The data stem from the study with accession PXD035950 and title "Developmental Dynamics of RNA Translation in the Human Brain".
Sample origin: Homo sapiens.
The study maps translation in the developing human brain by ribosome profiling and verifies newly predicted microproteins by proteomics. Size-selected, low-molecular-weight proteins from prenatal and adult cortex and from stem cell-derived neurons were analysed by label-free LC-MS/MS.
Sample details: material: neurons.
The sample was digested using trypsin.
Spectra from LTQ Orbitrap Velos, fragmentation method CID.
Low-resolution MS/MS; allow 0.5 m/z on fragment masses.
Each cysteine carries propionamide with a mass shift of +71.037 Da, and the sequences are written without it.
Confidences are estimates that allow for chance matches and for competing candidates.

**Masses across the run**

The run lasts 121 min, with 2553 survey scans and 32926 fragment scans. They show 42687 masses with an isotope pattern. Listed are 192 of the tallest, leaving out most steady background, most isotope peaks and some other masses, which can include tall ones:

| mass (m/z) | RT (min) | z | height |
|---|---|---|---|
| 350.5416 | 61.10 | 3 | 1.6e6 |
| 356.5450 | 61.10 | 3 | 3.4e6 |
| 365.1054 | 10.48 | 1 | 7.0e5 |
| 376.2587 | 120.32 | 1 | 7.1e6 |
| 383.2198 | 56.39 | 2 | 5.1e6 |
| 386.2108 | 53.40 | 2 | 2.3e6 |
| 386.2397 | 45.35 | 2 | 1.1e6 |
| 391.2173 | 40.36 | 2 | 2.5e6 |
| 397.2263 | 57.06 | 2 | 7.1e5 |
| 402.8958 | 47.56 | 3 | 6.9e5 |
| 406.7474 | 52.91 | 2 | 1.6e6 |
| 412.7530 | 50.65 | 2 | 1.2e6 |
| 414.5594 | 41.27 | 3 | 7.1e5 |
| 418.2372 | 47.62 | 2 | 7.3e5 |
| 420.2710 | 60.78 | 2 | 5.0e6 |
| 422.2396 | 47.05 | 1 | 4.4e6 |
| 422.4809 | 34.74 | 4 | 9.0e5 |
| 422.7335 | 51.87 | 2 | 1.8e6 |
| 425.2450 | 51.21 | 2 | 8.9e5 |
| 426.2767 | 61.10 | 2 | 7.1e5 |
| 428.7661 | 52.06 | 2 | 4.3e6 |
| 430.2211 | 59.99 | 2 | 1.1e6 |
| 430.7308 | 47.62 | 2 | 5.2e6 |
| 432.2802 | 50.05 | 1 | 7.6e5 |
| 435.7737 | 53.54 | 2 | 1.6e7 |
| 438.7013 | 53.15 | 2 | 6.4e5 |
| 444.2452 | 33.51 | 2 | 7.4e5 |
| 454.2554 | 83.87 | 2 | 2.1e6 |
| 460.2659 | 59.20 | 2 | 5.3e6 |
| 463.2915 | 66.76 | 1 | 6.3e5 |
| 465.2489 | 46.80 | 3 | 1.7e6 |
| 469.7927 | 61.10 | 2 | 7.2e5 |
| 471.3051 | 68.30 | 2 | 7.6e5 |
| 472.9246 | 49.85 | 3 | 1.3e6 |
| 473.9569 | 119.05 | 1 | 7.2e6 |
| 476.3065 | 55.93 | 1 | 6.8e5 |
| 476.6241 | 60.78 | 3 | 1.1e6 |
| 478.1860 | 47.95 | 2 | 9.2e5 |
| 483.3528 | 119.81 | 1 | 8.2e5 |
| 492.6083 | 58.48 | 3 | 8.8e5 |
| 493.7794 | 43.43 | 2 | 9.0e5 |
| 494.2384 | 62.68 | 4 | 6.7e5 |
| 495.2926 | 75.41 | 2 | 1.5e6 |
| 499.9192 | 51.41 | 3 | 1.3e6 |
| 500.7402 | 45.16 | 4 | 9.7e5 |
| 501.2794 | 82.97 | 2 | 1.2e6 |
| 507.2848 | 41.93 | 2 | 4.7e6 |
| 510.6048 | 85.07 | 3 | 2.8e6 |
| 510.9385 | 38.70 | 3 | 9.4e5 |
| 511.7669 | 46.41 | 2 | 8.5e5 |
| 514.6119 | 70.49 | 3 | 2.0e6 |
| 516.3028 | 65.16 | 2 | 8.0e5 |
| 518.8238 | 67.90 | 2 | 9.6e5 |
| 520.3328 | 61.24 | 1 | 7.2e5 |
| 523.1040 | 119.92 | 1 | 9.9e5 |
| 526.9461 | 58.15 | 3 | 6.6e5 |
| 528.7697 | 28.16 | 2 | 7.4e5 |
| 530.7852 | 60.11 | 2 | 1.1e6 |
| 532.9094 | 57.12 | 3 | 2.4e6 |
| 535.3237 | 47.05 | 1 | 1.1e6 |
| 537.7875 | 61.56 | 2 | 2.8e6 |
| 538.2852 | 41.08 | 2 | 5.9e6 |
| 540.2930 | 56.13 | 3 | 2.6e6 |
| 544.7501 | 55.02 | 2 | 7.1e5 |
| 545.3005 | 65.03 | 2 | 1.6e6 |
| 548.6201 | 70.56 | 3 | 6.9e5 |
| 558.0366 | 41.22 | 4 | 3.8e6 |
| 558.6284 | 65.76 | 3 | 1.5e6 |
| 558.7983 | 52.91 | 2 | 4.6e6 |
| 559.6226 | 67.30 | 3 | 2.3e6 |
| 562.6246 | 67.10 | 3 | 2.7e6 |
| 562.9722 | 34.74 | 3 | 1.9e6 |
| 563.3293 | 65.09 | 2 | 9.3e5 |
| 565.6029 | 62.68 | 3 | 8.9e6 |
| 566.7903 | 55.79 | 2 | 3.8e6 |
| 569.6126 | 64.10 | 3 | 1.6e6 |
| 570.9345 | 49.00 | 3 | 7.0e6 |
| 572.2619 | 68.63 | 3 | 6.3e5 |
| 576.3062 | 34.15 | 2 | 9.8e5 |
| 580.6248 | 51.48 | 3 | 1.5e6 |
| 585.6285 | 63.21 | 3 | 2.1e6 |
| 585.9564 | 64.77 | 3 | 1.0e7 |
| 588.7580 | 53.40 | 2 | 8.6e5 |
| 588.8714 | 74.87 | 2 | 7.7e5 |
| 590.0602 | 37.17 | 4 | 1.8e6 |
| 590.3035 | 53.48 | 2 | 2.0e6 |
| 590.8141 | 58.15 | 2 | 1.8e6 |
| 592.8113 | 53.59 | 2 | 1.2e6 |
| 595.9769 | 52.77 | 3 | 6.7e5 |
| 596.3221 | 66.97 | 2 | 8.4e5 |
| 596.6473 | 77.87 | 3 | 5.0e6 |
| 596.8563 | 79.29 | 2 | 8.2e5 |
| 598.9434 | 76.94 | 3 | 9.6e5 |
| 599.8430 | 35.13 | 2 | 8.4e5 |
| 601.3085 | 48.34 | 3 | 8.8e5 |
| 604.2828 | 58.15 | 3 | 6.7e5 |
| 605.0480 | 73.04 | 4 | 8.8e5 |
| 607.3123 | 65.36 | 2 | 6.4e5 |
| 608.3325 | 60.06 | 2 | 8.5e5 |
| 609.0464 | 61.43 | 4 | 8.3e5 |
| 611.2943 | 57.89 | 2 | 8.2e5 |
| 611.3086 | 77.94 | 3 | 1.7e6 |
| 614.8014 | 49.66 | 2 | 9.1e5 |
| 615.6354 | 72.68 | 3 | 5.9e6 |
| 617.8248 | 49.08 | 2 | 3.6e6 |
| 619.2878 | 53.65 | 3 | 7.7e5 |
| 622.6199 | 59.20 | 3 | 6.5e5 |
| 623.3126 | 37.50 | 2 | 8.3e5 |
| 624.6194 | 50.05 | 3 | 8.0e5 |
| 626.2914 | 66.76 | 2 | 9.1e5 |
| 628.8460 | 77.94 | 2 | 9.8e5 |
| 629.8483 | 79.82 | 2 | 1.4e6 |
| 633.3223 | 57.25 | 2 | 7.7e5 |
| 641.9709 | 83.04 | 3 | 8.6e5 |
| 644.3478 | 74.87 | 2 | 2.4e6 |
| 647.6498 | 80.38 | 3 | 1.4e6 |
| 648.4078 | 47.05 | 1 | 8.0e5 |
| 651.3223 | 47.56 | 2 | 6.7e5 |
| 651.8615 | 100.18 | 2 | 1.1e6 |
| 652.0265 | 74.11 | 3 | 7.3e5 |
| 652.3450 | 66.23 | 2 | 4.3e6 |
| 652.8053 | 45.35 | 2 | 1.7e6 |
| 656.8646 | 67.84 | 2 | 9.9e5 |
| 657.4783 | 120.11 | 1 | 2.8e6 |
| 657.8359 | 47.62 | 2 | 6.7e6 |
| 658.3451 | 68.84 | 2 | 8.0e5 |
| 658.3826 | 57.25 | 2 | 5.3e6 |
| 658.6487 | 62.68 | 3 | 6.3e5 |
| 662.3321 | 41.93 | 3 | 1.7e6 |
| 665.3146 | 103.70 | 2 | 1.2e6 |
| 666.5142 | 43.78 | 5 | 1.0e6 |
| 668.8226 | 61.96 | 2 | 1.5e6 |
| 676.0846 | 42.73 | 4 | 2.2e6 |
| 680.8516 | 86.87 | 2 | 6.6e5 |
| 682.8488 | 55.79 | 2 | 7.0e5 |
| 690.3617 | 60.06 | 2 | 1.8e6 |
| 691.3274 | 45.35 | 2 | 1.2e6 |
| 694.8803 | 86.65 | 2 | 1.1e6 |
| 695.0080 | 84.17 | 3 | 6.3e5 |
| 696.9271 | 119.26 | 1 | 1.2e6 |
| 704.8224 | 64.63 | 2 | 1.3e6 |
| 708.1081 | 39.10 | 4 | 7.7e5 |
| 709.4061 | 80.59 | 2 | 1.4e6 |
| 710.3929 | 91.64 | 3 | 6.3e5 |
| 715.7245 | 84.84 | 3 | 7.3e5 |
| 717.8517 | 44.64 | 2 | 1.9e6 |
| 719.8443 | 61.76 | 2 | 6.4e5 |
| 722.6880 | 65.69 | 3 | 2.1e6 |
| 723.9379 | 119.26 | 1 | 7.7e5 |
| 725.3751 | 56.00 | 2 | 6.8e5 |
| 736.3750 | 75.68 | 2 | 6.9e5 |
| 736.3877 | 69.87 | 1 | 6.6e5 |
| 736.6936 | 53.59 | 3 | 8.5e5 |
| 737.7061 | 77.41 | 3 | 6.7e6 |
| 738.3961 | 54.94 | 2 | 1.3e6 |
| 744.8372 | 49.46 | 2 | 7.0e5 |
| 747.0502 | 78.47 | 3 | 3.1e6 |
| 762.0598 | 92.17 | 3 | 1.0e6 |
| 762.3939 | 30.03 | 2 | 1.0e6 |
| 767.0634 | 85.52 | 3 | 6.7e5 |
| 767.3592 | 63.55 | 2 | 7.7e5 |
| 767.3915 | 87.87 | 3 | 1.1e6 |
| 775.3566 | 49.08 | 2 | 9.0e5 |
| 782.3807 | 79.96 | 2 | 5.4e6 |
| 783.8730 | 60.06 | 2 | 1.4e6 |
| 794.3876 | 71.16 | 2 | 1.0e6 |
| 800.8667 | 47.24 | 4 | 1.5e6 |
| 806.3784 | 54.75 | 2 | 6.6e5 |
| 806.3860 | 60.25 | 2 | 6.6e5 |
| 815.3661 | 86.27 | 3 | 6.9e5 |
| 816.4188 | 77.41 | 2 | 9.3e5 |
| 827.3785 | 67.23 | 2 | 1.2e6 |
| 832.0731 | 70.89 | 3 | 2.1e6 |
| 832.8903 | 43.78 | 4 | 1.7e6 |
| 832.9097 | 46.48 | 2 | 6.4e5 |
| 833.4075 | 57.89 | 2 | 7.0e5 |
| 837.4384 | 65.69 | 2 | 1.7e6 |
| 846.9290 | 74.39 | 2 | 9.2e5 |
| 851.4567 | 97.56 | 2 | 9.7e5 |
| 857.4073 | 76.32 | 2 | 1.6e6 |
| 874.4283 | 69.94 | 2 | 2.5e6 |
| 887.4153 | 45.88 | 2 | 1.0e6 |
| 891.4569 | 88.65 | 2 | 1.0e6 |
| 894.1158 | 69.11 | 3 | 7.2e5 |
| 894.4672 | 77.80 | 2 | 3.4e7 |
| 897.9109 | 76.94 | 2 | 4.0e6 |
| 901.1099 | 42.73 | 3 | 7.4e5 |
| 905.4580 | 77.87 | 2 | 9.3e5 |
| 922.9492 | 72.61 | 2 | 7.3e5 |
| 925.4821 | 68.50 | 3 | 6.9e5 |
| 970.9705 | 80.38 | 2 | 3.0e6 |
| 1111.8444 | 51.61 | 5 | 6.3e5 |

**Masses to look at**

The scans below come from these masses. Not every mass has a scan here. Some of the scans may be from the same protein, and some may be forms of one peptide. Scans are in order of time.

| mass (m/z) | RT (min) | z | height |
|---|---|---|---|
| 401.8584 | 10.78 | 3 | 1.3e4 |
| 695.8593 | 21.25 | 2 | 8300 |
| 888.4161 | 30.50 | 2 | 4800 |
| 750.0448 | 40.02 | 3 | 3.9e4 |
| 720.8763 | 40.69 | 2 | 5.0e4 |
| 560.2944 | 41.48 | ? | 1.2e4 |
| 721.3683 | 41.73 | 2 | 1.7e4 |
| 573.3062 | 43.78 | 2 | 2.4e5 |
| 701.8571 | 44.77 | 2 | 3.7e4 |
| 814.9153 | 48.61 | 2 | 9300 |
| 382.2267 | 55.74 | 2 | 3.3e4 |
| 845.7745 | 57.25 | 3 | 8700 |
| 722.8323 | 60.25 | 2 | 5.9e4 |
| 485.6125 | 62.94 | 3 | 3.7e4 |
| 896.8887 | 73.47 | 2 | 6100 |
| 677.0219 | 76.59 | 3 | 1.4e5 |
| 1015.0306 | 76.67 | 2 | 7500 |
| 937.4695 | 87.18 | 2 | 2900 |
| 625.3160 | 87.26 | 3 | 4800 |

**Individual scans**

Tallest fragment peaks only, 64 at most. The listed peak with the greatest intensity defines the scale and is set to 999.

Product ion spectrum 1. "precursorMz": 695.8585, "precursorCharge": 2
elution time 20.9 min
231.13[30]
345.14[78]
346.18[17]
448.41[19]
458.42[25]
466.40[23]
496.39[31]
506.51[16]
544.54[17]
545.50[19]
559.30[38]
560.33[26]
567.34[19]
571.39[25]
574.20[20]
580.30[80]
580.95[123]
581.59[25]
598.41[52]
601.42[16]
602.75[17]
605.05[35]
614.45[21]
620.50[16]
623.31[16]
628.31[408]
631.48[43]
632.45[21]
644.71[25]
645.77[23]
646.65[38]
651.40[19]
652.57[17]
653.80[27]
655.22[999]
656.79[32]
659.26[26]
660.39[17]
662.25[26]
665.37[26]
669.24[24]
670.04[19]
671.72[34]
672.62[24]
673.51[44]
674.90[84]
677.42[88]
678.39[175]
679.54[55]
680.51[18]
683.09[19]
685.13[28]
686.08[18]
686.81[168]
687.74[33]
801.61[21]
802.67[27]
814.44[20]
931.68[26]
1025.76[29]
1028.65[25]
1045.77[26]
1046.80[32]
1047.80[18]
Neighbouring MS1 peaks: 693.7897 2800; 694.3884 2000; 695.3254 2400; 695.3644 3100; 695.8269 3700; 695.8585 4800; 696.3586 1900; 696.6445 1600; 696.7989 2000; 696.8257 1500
Peptide candidates:
  TETQEKN[+0.9840]TLPTK (leaning, 80%)
  TETQ[+0.9840]EKNTLPTK (doubtful, 15%)
Localization is not certain.
Protein: Thymosin beta-10 (TMSB10, P63313)
Annotated peaks for the leading candidate: {"345.14": "y3", "458.42": "y4", "466.40": "y8^2", "559.30": "y5", "571.39": "b5-H2O", "580.95": "y10^2", "686.81": "precursor-H2O^2", "814.44": "b7-H2O", "931.68": "y8", "1028.65": "b9-H2O"}

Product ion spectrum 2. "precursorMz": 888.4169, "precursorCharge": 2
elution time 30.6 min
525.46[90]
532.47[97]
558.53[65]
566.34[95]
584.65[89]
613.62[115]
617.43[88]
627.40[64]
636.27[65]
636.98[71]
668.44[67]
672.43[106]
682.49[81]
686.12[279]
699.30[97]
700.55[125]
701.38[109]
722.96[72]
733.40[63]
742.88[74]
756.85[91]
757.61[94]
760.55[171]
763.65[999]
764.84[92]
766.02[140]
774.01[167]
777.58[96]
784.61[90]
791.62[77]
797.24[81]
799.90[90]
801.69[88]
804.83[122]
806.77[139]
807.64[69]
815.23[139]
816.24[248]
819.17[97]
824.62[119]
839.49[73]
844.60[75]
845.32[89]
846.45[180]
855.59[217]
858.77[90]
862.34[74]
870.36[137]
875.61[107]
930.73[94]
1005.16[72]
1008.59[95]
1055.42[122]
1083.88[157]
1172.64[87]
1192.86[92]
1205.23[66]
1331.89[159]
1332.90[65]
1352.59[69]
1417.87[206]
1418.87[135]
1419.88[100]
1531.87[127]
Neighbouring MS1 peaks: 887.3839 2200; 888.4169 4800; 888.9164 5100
Peptide candidates:
  VMKPQDSGSSANEQAVQ (tentative, 50%)
  none of these (tentative, 50%)
Protein: Elongin-B (ELOB, Q15370), if the peptide is right
Annotated peaks: {"584.65": "b5", "682.49": "b6-NH3", "699.30": "b6", "846.45": "y8", "930.73": "b9", "1192.86": "y12", "1331.89": "b13", "1332.90": "b13 isotope", "1417.87": "y14", "1418.87": "y14 isotope"}

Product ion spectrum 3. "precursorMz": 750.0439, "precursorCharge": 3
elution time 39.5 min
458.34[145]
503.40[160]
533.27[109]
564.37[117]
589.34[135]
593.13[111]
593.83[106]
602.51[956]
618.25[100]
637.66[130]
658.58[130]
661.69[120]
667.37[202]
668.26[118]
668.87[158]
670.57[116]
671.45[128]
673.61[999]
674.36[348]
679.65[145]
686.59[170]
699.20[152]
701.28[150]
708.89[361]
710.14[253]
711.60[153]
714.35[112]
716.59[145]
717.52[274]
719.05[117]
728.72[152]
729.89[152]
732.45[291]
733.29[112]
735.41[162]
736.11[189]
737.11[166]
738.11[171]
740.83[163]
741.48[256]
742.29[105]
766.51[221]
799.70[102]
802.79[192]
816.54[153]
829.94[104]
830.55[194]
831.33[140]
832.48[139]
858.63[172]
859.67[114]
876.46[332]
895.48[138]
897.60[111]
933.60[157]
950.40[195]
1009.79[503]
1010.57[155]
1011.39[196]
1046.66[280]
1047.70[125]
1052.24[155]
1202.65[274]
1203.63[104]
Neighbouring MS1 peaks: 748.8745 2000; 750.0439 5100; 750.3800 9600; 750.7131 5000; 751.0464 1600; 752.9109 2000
Peptide candidates:
  TETQEKN[+0.9840]TLPTKETIEQEK (leaning, 70%)
  none of these (doubtful, 30%)
Protein: Thymosin beta-10 (TMSB10, P63313), if the peptide is right
Annotated peaks: {"533.27": "y4", "589.34": "b5", "658.58": "y11^2 or b17^3", "673.61": "y17^3", "708.89": "y12^2", "717.52": "b6", "766.51": "y13^2", "830.55": "y14^2", "876.46": "y7", "933.60": "b8", "1009.79": "y17^2", "1046.66": "b9", "1047.70": "b9 isotope", "1202.65": "y10", "1203.63": "y10 isotope"}

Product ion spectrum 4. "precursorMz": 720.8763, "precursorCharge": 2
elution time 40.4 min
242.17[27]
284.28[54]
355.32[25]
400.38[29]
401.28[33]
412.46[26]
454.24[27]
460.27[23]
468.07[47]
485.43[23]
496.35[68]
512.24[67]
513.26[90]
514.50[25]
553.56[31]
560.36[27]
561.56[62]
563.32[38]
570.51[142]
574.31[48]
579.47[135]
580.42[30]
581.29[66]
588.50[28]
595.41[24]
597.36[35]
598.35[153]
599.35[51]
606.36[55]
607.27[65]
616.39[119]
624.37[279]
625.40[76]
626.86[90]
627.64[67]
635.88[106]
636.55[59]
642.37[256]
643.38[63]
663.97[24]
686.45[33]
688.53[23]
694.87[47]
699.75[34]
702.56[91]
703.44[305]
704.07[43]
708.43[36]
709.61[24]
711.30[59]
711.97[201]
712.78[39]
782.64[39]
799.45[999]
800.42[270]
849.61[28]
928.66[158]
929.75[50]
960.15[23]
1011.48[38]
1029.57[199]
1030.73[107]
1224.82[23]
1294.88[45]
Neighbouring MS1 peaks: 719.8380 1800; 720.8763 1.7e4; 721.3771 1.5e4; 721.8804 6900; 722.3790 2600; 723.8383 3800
Peptide candidates:
  GLLQTEPQNNQAK (confident, 99%)
Protein: Mitochondrial fission 1 protein (FIS1, Q9Y3D6)
Annotated peaks: {"284.28": "b3", "400.38": "y7^2", "412.46": "b4", "460.27": "y4", "485.43": "a5", "496.35": "b5-NH3", "513.26": "b5", "570.51": "y10-H2O^2", "574.31": "y5", "579.47": "y10^2", "624.37": "b6-H2O", "626.86": "y11-H2O^2", "635.88": "y11^2", "642.37": "b6", "643.38": "b6 isotope", "702.56": "y6", "711.97": "precursor-H2O^2", "799.45": "y7", "800.42": "y7 isotope", "849.61": "b8-H2O", "928.66": "y8", "929.75": "y8 isotope", "1011.48": "y9-H2O", "1029.57": "y9", "1030.73": "y9 isotope", "1294.88": "b12"}

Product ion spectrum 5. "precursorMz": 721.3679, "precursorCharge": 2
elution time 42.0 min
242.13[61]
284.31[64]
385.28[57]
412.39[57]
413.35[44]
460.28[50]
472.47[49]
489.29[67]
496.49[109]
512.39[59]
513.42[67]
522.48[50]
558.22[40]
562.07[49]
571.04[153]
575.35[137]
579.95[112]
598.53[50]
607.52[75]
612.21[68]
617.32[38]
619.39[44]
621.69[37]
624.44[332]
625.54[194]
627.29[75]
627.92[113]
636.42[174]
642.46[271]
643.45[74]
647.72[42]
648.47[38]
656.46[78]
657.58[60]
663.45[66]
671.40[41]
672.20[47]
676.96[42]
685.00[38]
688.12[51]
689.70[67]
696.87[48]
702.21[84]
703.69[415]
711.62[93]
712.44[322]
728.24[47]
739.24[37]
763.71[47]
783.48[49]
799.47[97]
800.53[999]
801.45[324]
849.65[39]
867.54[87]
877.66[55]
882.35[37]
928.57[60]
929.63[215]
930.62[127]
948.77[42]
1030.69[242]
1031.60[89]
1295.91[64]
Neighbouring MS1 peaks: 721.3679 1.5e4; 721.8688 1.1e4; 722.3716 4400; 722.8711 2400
Compared with scan 4, the neutral mass is about 0.98 Da heavier. Shared peaks include that scan's b3, b4, b5, b6, y4 and y10^2.
Peptide candidates:
  GLLQTEPQN[+0.9840]NQAK (leaning, 80%)
  GLLQTEPQNN[+0.9840]QAK (doubtful, 10%)
  GLLQTEPQNNQ[+0.9840]AK (doubtful, 10%)
Localization is not certain.
Protein: Mitochondrial fission 1 protein (FIS1, Q9Y3D6)
Annotated peaks for the leading candidate: {"284.31": "b3", "412.39": "b4", "460.28": "y4", "496.49": "b5-NH3", "513.42": "b5", "571.04": "y10-H2O^2", "575.35": "y5", "579.95": "y10^2", "624.44": "b6-H2O", "636.42": "y11^2", "642.46": "b6", "643.45": "b6 isotope", "703.69": "y6", "711.62": "a7", "712.44": "precursor-H2O^2", "783.48": "y7-NH3", "800.53": "y7", "801.45": "y7 isotope", "849.65": "b8-H2O", "867.54": "b8", "929.63": "y8", "930.62": "y8 isotope", "1030.69": "y9", "1031.60": "y9 isotope"}

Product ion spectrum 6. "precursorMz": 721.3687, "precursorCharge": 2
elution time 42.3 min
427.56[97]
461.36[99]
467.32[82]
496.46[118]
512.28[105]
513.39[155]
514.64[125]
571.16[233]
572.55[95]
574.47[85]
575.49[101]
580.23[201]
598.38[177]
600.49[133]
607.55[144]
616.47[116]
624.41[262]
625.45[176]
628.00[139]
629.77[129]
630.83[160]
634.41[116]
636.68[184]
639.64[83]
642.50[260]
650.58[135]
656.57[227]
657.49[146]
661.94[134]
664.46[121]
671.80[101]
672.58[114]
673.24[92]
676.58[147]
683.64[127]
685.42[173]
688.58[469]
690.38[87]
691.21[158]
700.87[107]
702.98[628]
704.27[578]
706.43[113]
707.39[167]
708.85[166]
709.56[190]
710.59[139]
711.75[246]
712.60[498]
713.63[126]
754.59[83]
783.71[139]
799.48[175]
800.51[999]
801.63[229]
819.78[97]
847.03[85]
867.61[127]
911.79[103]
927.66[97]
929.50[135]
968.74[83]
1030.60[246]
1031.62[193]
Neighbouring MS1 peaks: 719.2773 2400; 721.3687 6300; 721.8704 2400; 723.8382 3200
Peptide candidates:
  GLLQTEPQNN[+0.9840]QAK (tentative, 50%)
  GLLQTEPQNNQ[+0.9840]AK (doubtful, 30%)
  GLLQTEPQN[+0.9840]NQAK (doubtful, 10%)
Localization is not certain.
Protein: Mitochondrial fission 1 protein (FIS1, Q9Y3D6)
Annotated peaks for the leading candidate: {"461.36": "y4", "496.46": "b5-NH3", "513.39": "b5", "575.49": "y5", "624.41": "b6-H2O", "642.50": "b6", "712.60": "precursor-H2O^2", "800.51": "y7", "801.63": "y7 isotope", "867.61": "b8", "929.50": "y8", "1030.60": "y9", "1031.62": "y9 isotope"}

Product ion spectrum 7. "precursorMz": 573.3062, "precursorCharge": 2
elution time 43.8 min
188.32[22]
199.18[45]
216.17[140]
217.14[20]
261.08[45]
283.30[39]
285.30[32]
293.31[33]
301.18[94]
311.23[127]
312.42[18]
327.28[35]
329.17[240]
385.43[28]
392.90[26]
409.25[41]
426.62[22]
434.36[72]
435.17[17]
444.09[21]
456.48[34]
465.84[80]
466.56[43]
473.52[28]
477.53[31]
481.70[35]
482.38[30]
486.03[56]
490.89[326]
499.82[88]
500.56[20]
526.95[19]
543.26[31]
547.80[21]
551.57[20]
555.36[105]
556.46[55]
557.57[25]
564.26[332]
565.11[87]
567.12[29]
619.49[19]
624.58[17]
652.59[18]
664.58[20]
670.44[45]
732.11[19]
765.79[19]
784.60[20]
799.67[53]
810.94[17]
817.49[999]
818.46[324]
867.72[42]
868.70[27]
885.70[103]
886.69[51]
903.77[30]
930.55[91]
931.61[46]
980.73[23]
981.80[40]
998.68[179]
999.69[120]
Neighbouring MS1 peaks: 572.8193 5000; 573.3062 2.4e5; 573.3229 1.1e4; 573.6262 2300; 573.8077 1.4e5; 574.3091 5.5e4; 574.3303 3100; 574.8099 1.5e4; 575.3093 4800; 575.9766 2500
Peptide candidates:
  NTLPTKETIE (confident, 99%)
Protein: Thymosin beta-10 (TMSB10, P63313)
Annotated peaks: {"199.18": "b2-NH3", "216.17": "b2", "261.08": "y2", "301.18": "a3", "311.23": "b3-H2O", "329.17": "b3", "465.84": "y8^2", "490.89": "b9-H2O^2 or y4", "499.82": "b9^2", "564.26": "precursor-H2O^2", "784.60": "b7", "817.49": "y7", "818.46": "y7 isotope", "885.70": "b8", "886.69": "b8 isotope", "930.55": "y8", "931.61": "y8 isotope", "980.73": "b9-H2O", "998.68": "b9", "999.69": "b9 isotope"}

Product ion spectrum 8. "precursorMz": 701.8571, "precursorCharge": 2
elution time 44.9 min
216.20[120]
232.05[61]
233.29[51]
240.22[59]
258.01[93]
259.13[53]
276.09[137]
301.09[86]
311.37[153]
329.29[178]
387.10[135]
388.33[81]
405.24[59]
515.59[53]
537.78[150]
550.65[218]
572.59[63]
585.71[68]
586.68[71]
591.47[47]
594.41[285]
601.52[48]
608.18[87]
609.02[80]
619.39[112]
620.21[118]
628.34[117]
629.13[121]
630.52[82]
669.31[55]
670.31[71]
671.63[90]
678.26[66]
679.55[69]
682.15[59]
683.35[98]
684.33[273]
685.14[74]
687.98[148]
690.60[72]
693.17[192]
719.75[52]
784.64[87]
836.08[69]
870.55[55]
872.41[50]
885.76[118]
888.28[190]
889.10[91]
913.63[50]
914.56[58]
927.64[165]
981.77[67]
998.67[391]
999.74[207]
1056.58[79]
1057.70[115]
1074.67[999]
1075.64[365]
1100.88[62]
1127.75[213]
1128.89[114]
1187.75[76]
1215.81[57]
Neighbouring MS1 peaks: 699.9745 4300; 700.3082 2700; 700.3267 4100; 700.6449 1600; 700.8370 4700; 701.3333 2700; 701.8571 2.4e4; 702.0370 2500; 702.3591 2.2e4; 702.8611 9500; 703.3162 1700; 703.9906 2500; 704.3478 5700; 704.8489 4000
Relative to scan 7, the neutral mass is about 257.10 Da heavier. The peaks in common include that scan's b2, b3, b7 and b9. Shifted by that mass, divided by the ion's charge: scan 7's y7 to 1074.67 (y9 here), y8 to 1187.75 (y10 here), y8^2 to 594.41 (y10^2 here).
Peptide candidates:
  NTLPTKETIEQE (confident, 99%)
Protein: Thymosin beta-10 (TMSB10, P63313)
Annotated peaks: {"216.20": "b2", "276.09": "y2", "311.37": "b3-H2O", "329.29": "b3", "405.24": "y3", "537.78": "y9^2", "594.41": "y10^2", "601.52": "y5-H2O", "619.39": "y5", "693.17": "precursor-H2O^2", "784.64": "b7", "981.77": "b9-NH3", "998.67": "b9", "999.74": "b9 isotope", "1056.58": "y9-H2O", "1057.70": "y9-NH3", "1074.67": "y9", "1075.64": "y9 isotope", "1127.75": "b10", "1128.89": "b10 isotope", "1187.75": "y10"}

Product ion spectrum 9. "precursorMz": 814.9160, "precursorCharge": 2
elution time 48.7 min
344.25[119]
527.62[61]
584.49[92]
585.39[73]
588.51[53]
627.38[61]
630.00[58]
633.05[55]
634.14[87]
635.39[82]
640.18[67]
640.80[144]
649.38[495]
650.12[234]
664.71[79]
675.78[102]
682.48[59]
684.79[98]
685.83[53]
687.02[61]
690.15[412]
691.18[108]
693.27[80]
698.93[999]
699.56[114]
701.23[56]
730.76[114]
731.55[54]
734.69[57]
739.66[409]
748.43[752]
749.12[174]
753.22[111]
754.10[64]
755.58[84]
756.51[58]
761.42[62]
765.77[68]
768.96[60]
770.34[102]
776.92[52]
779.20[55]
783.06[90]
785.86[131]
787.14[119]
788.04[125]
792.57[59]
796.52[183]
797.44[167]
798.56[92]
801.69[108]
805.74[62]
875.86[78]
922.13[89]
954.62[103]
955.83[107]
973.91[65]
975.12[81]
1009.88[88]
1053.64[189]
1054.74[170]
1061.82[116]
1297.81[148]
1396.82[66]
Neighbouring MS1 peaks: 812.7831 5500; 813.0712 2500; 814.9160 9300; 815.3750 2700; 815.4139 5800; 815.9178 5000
Peptide candidates:
  RLQQTQAQVDEVVD (confident, 99%)
Protein: Vesicle-associated membrane protein 2 (VAMP2, P63027)
Annotated peaks: {"627.38": "b5", "649.38": "b11^2", "690.15": "b12-H2O^2", "698.93": "b12^2", "739.66": "b13-H2O^2", "748.43": "b13^2", "755.58": "b6", "954.62": "b8", "1053.64": "b9", "1297.81": "b11", "1396.82": "b12"}

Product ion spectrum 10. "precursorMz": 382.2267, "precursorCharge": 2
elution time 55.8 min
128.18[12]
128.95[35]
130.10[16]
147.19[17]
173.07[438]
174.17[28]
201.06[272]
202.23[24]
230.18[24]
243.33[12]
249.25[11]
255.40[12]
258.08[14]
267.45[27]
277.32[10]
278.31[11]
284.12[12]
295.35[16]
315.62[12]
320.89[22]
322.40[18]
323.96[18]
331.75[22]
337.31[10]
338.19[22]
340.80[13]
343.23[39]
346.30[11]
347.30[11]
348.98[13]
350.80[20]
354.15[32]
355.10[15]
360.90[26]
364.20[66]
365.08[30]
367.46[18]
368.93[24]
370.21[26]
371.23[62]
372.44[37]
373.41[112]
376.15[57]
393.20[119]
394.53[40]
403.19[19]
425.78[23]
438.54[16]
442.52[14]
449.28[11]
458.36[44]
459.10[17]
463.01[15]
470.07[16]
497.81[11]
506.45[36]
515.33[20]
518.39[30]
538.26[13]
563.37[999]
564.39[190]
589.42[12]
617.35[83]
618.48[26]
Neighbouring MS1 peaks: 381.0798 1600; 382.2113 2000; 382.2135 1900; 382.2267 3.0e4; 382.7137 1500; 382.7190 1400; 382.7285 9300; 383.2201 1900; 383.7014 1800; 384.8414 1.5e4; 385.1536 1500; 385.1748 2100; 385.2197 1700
Peptide candidates:
  TVGLAFR (confident, 99%)
Protein: Elongin-B (ELOB, Q15370)
Annotated peaks: {"173.07": "a2", "201.06": "b2", "230.18": "a3", "331.75": "y6^2", "343.23": "a4", "371.23": "b4", "373.41": "precursor-H2O^2", "376.15": "y3-NH3", "393.20": "y3", "506.45": "y4", "563.37": "y5", "564.39": "y5 isotope"}

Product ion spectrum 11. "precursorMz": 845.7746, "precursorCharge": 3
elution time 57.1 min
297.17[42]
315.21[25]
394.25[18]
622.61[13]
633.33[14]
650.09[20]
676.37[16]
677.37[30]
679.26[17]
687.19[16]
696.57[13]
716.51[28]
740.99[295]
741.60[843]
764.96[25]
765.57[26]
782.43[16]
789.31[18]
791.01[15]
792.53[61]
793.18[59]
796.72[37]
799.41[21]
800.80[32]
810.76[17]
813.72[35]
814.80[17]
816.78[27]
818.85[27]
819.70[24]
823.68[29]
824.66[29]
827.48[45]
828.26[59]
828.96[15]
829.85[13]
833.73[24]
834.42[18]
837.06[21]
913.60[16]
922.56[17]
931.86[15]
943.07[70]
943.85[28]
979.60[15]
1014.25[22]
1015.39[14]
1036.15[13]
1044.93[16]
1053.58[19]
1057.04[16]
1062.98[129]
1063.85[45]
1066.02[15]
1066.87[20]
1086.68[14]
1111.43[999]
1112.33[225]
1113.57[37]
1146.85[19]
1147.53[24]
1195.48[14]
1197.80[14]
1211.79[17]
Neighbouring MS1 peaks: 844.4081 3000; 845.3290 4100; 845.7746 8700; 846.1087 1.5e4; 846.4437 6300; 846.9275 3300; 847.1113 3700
Peptide candidates:
  AATAPPAAPAGEGGPPAPPPNLTSNRR (tentative, 50%)
  none of these (tentative, 50%)
Protein: Vesicle-associated membrane protein 2 (VAMP2, P63027), if the peptide is right
Annotated peaks: {"297.17": "b4-H2O", "315.21": "b4", "741.60": "b18^2", "1014.25": "y21^2", "1062.98": "y22^2", "1111.43": "y23^2"}

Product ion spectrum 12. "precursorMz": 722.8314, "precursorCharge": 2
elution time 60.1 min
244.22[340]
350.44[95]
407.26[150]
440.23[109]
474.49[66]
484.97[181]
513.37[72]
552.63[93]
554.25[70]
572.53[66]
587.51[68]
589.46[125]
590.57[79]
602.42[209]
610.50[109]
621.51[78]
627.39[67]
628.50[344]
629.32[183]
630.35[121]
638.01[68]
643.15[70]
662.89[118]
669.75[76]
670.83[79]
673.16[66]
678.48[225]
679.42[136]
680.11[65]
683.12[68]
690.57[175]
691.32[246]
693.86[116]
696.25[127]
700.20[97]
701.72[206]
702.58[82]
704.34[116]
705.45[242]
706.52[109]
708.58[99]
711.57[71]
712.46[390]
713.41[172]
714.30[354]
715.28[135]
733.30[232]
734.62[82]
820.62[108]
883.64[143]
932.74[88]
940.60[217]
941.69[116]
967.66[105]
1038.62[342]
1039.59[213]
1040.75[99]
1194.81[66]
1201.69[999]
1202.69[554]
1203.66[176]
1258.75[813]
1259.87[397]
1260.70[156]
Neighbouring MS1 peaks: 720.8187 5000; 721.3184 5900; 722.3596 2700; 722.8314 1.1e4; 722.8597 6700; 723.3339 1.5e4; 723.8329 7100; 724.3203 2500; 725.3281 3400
Peptide candidates:
  IHVYGYSM[+15.9949]AYGPA (confident, 99%)
Protein: 14 kDa phosphohistidine phosphatase (PHPT1, Q9NRX4)
Annotated peaks: {"244.22": "y3", "350.44": "b3", "407.26": "y4", "513.37": "b4", "678.48": "b12^2", "712.46": "y7", "713.41": "y7 isotope", "714.30": "precursor-H2O^2", "820.62": "b7", "967.66": "b8", "1038.62": "b9", "1039.59": "b9 isotope", "1194.81": "y11", "1201.69": "b10", "1202.69": "b10 isotope", "1258.75": "b11", "1259.87": "b11 isotope"}

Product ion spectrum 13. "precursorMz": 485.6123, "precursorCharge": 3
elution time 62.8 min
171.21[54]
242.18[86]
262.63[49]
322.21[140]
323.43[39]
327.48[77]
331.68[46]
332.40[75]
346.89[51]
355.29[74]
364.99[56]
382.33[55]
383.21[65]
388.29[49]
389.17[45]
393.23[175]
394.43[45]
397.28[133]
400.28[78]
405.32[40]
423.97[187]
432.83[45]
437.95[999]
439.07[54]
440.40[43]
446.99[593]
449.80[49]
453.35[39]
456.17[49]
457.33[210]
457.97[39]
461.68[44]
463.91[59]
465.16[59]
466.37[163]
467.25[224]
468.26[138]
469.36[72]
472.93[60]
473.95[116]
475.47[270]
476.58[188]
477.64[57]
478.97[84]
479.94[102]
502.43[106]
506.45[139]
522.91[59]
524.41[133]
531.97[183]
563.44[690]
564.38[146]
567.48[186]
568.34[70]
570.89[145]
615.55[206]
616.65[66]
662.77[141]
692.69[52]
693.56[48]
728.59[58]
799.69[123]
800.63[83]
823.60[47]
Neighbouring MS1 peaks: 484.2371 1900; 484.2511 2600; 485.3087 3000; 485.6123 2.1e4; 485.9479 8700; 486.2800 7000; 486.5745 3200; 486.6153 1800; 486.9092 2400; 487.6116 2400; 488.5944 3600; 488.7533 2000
Compared with scan 10, this peptide measures about 691.38 Da heavier. Shared peaks include that scan's y3, y4 and y5.
Peptide candidates:
  ARPQAPATVGLAFR (confident, 99%)
Protein: Elongin-B (ELOB, Q15370)
Annotated peaks: {"322.21": "y2", "346.89": "b7^2", "382.33": "y7^2", "393.23": "y3", "394.43": "y3 isotope", "397.28": "b8^2", "437.95": "b9-H2O^2", "446.99": "b9^2", "453.35": "b4", "466.37": "y9^2 or b10-H2O^2", "475.47": "b10^2", "479.94": "precursor-H2O^3", "506.45": "y4", "524.41": "b5", "531.97": "b11^2", "563.44": "y5", "564.38": "y5 isotope", "567.48": "b12^2"}

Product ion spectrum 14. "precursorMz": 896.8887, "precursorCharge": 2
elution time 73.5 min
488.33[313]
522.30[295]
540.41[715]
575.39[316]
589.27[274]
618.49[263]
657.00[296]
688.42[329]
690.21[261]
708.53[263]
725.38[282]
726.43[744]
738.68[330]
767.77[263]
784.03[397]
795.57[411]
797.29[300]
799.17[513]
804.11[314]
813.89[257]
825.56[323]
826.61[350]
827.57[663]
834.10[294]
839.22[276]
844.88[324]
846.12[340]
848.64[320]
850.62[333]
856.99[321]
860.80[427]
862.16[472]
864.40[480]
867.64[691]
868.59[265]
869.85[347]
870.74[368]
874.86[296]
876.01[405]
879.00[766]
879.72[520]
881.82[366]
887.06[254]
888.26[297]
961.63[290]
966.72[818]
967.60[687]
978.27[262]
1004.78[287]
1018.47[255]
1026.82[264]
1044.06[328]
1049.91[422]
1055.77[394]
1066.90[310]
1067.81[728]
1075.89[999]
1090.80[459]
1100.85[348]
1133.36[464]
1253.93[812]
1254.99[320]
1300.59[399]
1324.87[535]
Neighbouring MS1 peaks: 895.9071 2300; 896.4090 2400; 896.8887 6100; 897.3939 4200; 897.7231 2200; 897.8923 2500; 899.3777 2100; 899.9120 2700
Peptide candidates:
  AKYPDYEVTWAN[+0.9840]DGY (fairly confident, 95%)
Protein: 14 kDa phosphohistidine phosphatase (PHPT1, Q9NRX4)
Annotated peaks: {"540.41": "y5", "575.39": "b5", "708.53": "y6-H2O", "726.43": "y6", "738.68": "b6", "827.57": "y7", "867.64": "b7", "868.59": "b7 isotope", "888.26": "precursor-H2O^2", "966.72": "b8", "1055.77": "y9", "1067.81": "b9", "1324.87": "b11"}

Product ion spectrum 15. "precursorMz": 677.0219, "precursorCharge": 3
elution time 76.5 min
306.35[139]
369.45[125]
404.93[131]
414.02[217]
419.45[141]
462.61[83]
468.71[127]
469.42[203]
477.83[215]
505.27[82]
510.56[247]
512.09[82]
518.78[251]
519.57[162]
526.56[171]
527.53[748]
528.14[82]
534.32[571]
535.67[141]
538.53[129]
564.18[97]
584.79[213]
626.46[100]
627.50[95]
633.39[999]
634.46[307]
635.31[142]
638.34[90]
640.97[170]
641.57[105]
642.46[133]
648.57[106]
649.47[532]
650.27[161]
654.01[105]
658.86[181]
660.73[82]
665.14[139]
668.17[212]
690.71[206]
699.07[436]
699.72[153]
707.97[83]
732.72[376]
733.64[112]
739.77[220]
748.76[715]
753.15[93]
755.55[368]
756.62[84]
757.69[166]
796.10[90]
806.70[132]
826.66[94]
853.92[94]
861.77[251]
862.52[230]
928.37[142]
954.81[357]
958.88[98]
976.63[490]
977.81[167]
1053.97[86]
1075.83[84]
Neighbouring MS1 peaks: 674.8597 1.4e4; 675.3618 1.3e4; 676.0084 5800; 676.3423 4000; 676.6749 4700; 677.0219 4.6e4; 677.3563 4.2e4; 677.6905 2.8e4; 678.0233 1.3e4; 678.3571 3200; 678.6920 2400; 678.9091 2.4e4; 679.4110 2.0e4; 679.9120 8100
Compared with scan 9, the neutral mass is about 400.23 Da heavier. Shared peaks include scan 9's b6, b8, b11^2, b12^2 and b13^2.
Peptide candidates:
  RLQQTQAQVDEVVDIMR (confident, 99%)
Protein: Vesicle-associated membrane protein 2 (VAMP2, P63027)
Annotated peaks: {"306.35": "y2", "414.02": "b7^2", "419.45": "y3", "526.56": "b4", "527.53": "b9^2", "534.32": "y4", "538.53": "y9^2", "633.39": "y5", "634.46": "y5 isotope", "649.47": "b11^2", "699.07": "b12^2", "732.72": "y6", "733.64": "y6 isotope", "748.76": "b13^2", "755.55": "b6", "756.62": "b6 isotope", "826.66": "b7", "861.77": "y7", "928.37": "b16^2 or y16-H2O^2", "954.81": "b8", "976.63": "y8", "977.81": "y8 isotope", "1075.83": "y9"}

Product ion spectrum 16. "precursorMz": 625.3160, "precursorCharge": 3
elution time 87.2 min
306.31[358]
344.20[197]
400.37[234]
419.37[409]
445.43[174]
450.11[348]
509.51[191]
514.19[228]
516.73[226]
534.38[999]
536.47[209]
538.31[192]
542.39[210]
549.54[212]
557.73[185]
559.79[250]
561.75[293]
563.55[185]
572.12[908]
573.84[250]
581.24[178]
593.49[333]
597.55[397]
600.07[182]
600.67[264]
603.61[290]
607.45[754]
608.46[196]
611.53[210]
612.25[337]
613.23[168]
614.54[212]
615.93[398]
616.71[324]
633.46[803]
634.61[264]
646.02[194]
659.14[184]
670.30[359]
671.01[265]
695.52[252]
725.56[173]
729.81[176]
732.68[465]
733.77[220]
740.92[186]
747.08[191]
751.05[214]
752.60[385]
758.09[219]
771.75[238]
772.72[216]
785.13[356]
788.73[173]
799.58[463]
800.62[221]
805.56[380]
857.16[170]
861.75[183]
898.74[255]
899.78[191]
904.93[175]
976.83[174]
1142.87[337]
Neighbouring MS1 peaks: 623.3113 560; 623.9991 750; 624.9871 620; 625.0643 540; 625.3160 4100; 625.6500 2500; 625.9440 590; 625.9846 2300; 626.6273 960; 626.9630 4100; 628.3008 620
Relative to scan 15, this peptide measures about 155.12 Da lighter. Shared peaks include that scan's y2, y3, y4, y5, y6 and y9^2. Shifted by that mass, divided by the ion's charge: scan 15's b8 to 799.58 (b7 here), b9^2 to 450.11 (b8^2 here), b11^2 to 572.12 (b10^2 here), b13^2 to 671.01 (b12^2 here).
Peptide candidates:
  LQQTQAQ[+0.9840]VDEVVDIMR (fairly confident, 85%)
  LQ[+0.9840]QTQAQVDEVVDIMR (doubtful, 5%)
Localization is not certain.
Protein: Vesicle-associated membrane protein 2 (VAMP2, P63027)
Annotated peaks for the leading candidate: {"306.31": "y2", "419.37": "y3", "450.11": "b8^2", "534.38": "y4", "538.31": "y9^2", "572.12": "b10^2", "633.46": "y5", "634.61": "y5 isotope", "671.01": "b12^2", "732.68": "y6", "733.77": "y6 isotope", "785.13": "b14^2", "799.58": "b7", "800.62": "b7 isotope", "898.74": "b8"}

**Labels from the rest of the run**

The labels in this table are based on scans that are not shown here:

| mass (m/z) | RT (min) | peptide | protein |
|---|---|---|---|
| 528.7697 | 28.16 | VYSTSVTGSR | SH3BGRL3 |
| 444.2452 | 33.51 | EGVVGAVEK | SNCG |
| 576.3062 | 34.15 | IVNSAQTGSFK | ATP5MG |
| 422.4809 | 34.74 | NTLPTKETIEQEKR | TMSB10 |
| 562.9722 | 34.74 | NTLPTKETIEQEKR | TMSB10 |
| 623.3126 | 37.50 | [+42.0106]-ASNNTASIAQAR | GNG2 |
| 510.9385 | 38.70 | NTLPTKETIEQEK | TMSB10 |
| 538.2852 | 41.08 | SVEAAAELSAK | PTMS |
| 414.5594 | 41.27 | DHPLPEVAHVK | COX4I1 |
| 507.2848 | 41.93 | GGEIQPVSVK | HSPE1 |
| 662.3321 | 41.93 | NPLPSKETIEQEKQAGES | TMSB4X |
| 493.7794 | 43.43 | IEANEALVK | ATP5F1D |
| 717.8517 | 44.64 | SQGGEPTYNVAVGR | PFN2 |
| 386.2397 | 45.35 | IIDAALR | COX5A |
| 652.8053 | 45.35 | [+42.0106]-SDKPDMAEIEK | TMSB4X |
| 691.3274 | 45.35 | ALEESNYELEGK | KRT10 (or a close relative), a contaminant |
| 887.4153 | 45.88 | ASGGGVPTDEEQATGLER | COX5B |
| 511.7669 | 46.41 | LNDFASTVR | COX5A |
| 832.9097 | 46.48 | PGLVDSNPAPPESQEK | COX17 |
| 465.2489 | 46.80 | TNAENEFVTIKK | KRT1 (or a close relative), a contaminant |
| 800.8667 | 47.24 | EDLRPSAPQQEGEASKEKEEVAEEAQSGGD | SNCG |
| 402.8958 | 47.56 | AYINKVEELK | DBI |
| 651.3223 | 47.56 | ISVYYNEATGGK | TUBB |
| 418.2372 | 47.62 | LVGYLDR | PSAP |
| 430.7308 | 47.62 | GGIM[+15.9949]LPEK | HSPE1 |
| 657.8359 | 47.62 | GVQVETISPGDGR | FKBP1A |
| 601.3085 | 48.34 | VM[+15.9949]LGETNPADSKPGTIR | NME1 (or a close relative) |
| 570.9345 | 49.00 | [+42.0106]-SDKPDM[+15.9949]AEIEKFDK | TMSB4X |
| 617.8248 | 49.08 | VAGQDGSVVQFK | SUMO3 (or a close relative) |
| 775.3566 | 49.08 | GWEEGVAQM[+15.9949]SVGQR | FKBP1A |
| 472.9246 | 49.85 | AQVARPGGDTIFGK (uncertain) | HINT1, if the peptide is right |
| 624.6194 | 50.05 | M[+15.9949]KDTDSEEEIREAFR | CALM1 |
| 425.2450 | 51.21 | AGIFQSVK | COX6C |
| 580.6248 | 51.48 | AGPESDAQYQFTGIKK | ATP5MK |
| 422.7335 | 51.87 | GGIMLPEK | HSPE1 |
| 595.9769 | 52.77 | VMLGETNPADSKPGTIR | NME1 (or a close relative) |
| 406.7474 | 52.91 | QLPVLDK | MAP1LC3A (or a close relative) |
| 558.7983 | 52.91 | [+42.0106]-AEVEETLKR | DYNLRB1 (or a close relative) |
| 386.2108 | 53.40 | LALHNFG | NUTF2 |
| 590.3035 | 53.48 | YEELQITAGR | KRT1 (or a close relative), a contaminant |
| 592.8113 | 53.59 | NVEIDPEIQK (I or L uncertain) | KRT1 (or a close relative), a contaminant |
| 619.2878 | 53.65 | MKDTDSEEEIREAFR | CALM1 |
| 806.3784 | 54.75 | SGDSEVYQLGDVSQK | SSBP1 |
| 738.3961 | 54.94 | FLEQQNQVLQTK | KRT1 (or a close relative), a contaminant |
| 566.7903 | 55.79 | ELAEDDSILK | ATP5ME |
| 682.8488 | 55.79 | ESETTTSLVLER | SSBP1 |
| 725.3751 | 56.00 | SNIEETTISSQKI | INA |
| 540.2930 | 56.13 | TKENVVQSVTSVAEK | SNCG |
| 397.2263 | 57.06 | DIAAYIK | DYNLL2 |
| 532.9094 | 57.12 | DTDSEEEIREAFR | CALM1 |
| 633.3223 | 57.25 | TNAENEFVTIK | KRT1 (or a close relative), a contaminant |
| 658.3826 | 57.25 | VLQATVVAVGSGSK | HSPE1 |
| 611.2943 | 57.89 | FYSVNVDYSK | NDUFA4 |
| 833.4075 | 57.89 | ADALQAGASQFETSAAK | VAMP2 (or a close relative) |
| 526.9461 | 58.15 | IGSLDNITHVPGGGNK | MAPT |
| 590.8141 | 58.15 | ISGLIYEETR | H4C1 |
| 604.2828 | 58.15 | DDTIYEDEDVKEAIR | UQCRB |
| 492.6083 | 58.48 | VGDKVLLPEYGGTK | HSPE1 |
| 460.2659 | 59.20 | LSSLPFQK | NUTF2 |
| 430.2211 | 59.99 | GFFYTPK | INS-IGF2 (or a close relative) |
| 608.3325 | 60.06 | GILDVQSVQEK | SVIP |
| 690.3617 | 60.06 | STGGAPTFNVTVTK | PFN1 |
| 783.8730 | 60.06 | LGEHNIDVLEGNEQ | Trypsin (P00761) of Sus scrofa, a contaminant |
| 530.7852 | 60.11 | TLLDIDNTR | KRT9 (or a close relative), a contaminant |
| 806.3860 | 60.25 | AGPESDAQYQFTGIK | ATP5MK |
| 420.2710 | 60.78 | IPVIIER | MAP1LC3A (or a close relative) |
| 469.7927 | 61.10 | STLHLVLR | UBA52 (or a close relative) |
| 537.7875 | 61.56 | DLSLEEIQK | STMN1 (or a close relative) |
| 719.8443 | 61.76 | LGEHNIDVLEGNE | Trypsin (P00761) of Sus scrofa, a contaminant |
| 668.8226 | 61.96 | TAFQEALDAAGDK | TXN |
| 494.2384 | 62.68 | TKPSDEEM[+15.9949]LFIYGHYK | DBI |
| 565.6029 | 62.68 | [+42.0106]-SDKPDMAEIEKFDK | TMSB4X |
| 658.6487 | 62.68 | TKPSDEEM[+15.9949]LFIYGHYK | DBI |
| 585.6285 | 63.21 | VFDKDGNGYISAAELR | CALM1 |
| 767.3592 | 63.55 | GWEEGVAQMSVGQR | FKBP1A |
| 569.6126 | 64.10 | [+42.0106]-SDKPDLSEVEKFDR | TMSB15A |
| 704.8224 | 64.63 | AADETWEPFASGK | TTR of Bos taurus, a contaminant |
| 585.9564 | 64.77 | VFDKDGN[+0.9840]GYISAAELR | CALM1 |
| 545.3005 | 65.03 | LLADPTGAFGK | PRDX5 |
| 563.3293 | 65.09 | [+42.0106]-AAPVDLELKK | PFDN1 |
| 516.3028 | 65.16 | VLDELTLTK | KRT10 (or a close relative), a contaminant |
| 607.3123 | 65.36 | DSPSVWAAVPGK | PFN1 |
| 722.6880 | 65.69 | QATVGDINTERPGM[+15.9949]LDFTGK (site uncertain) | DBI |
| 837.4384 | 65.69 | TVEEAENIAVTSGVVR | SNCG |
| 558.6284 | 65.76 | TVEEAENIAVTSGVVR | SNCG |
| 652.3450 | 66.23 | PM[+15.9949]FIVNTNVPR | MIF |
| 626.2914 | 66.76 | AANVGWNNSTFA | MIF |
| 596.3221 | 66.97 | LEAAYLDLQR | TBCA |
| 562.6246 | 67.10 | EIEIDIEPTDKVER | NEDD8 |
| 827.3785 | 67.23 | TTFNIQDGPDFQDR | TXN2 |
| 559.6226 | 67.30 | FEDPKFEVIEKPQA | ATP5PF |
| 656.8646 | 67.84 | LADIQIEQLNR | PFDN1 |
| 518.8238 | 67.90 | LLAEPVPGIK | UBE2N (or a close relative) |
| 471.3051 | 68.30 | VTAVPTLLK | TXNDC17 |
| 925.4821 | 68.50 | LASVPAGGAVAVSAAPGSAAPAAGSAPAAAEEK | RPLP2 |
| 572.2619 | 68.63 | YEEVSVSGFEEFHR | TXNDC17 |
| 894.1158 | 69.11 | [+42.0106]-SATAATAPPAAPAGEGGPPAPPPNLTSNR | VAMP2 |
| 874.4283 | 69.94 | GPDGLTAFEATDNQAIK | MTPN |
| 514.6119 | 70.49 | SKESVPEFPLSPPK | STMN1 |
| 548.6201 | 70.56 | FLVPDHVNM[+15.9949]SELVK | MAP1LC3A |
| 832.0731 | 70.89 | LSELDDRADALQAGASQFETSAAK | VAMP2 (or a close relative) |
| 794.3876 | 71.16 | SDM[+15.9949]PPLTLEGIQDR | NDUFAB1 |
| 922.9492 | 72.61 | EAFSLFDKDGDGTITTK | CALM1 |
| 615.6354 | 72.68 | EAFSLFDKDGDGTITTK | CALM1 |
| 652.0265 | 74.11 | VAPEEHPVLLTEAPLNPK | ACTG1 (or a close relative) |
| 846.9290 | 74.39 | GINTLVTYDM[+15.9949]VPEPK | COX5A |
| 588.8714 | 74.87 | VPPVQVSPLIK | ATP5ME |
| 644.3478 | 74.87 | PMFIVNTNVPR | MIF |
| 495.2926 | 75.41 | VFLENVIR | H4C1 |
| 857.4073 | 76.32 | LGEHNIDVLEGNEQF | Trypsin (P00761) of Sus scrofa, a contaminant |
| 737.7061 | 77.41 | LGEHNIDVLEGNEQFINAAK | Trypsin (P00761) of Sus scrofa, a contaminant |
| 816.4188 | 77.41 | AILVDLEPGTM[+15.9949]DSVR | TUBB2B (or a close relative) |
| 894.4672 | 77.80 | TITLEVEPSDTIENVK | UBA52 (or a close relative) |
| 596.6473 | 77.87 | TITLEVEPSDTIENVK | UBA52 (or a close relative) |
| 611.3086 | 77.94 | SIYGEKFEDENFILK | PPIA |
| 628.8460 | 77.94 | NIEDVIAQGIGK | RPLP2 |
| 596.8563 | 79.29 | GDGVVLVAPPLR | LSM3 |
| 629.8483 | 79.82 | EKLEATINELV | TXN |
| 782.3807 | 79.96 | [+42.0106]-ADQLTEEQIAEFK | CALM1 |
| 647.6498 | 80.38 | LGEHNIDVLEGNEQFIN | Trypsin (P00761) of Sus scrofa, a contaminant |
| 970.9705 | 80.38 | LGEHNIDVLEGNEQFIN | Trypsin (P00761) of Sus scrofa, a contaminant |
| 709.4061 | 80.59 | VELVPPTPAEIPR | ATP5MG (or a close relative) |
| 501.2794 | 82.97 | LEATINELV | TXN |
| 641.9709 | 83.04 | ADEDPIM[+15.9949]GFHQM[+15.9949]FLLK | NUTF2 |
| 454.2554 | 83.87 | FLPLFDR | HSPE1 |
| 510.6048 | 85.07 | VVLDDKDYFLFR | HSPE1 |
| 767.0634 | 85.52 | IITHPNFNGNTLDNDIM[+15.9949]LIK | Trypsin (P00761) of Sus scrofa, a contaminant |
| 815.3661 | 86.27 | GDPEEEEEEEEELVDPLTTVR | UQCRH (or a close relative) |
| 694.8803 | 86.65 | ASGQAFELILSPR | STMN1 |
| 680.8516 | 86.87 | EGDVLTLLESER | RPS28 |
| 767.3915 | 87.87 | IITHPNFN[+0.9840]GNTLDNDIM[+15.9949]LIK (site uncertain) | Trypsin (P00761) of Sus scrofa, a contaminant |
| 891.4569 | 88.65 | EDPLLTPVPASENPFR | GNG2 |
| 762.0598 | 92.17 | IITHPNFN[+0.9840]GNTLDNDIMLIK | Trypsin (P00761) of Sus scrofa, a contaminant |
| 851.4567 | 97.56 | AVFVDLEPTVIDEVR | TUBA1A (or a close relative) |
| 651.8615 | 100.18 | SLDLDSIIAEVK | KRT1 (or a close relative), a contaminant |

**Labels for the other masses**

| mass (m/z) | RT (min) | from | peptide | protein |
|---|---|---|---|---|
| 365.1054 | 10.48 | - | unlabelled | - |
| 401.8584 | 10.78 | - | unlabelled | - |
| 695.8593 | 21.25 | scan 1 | TETQEKN[+0.9840]TLPTK (site uncertain) | TMSB10 |
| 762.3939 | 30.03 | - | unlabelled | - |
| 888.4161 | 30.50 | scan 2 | VMKPQDSGSSANEQAVQ (only a guess) | ELOB, if the peptide is right |
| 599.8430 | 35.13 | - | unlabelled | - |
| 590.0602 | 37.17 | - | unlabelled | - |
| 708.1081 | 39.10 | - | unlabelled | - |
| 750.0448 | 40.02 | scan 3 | TETQEKN[+0.9840]TLPTKETIEQEK (uncertain) | TMSB10, if the peptide is right |
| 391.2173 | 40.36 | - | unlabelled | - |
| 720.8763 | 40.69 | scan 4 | GLLQTEPQNNQAK | FIS1 |
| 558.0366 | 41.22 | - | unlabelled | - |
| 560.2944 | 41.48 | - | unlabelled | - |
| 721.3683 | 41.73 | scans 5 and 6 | GLLQTEPQN[+0.9840]NQAK (site uncertain) | FIS1 |
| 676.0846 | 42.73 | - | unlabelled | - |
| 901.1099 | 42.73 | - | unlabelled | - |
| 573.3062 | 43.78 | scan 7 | NTLPTKETIE | TMSB10 |
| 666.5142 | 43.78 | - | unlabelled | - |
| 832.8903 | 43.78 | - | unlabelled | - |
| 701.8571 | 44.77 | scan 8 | NTLPTKETIEQE | TMSB10 |
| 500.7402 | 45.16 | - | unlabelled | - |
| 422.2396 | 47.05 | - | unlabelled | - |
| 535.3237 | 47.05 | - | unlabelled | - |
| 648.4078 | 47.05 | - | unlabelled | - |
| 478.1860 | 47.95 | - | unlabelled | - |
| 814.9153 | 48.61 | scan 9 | RLQQTQAQVDEVVD | VAMP2 |
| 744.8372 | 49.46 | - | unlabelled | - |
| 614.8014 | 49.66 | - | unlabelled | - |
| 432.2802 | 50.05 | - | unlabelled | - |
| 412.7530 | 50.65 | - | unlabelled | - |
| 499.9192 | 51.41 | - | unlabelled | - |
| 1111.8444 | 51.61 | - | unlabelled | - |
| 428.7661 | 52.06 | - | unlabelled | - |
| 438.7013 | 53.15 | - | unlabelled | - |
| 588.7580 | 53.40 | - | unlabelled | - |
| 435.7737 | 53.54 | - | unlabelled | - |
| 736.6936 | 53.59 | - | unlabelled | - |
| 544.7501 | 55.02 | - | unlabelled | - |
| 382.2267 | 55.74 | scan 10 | TVGLAFR | ELOB |
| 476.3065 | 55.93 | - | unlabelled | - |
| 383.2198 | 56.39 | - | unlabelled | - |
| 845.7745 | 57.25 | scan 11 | AATAPPAAPAGEGGPPAPPPNLTSNRR (uncertain) | VAMP2, if the peptide is right |
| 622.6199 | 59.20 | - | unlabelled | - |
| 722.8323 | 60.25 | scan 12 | IHVYGYSM[+15.9949]AYGPA | PHPT1 |
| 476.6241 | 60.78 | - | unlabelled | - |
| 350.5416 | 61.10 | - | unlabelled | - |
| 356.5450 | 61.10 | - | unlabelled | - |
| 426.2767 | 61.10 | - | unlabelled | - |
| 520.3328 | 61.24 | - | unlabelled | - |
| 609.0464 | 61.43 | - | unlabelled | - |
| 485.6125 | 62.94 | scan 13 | ARPQAPATVGLAFR | ELOB |
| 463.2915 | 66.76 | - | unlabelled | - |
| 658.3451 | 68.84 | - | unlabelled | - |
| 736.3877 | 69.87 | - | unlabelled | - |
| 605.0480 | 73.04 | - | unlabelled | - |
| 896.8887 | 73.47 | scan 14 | AKYPDYEVTWAN[+0.9840]DGY | PHPT1 |
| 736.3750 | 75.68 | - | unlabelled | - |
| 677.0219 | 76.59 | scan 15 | RLQQTQAQVDEVVDIMR | VAMP2 |
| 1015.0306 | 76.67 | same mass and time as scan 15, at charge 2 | RLQQTQAQVDEVVDIMR | VAMP2 |
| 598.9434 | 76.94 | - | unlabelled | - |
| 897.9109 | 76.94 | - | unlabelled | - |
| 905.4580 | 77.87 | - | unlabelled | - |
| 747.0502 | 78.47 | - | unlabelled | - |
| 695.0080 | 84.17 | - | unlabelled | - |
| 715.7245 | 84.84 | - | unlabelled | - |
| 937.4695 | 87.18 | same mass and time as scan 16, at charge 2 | LQQTQAQ[+0.9840]VDEVVDIMR (site uncertain) | VAMP2 |
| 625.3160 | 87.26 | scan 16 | LQQTQAQ[+0.9840]VDEVVDIMR (site uncertain) | VAMP2 |
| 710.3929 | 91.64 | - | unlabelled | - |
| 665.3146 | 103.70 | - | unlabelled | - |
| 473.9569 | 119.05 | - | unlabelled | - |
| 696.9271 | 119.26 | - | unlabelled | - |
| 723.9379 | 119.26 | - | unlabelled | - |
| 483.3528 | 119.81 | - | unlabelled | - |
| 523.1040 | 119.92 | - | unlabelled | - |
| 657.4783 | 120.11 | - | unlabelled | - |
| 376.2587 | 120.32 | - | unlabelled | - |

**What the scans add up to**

- Scans 1, 7 and 8: 3 peptides of Thymosin beta-10 (TMSB10, P63313). These scans cover residues 21-38 of its 44 residues. Scan 3 may belong here too.
- Scans 9, 15 and 16: 3 peptides of Vesicle-associated membrane protein 2 (VAMP2, P63027). These scans cover residues 31-47 of its 116 residues. Scan 11 may belong here too.
- Scans 10 and 13: 2 peptides of Elongin-B (ELOB, Q15370). These scans cover residues 67-80 of its 118 residues. Scan 2 may belong here too.
- Scans 12 and 14: 2 peptides of 14 kDa phosphohistidine phosphatase (PHPT1, Q9NRX4). These scans cover residues 88-100 and 111-125 of its 125 residues.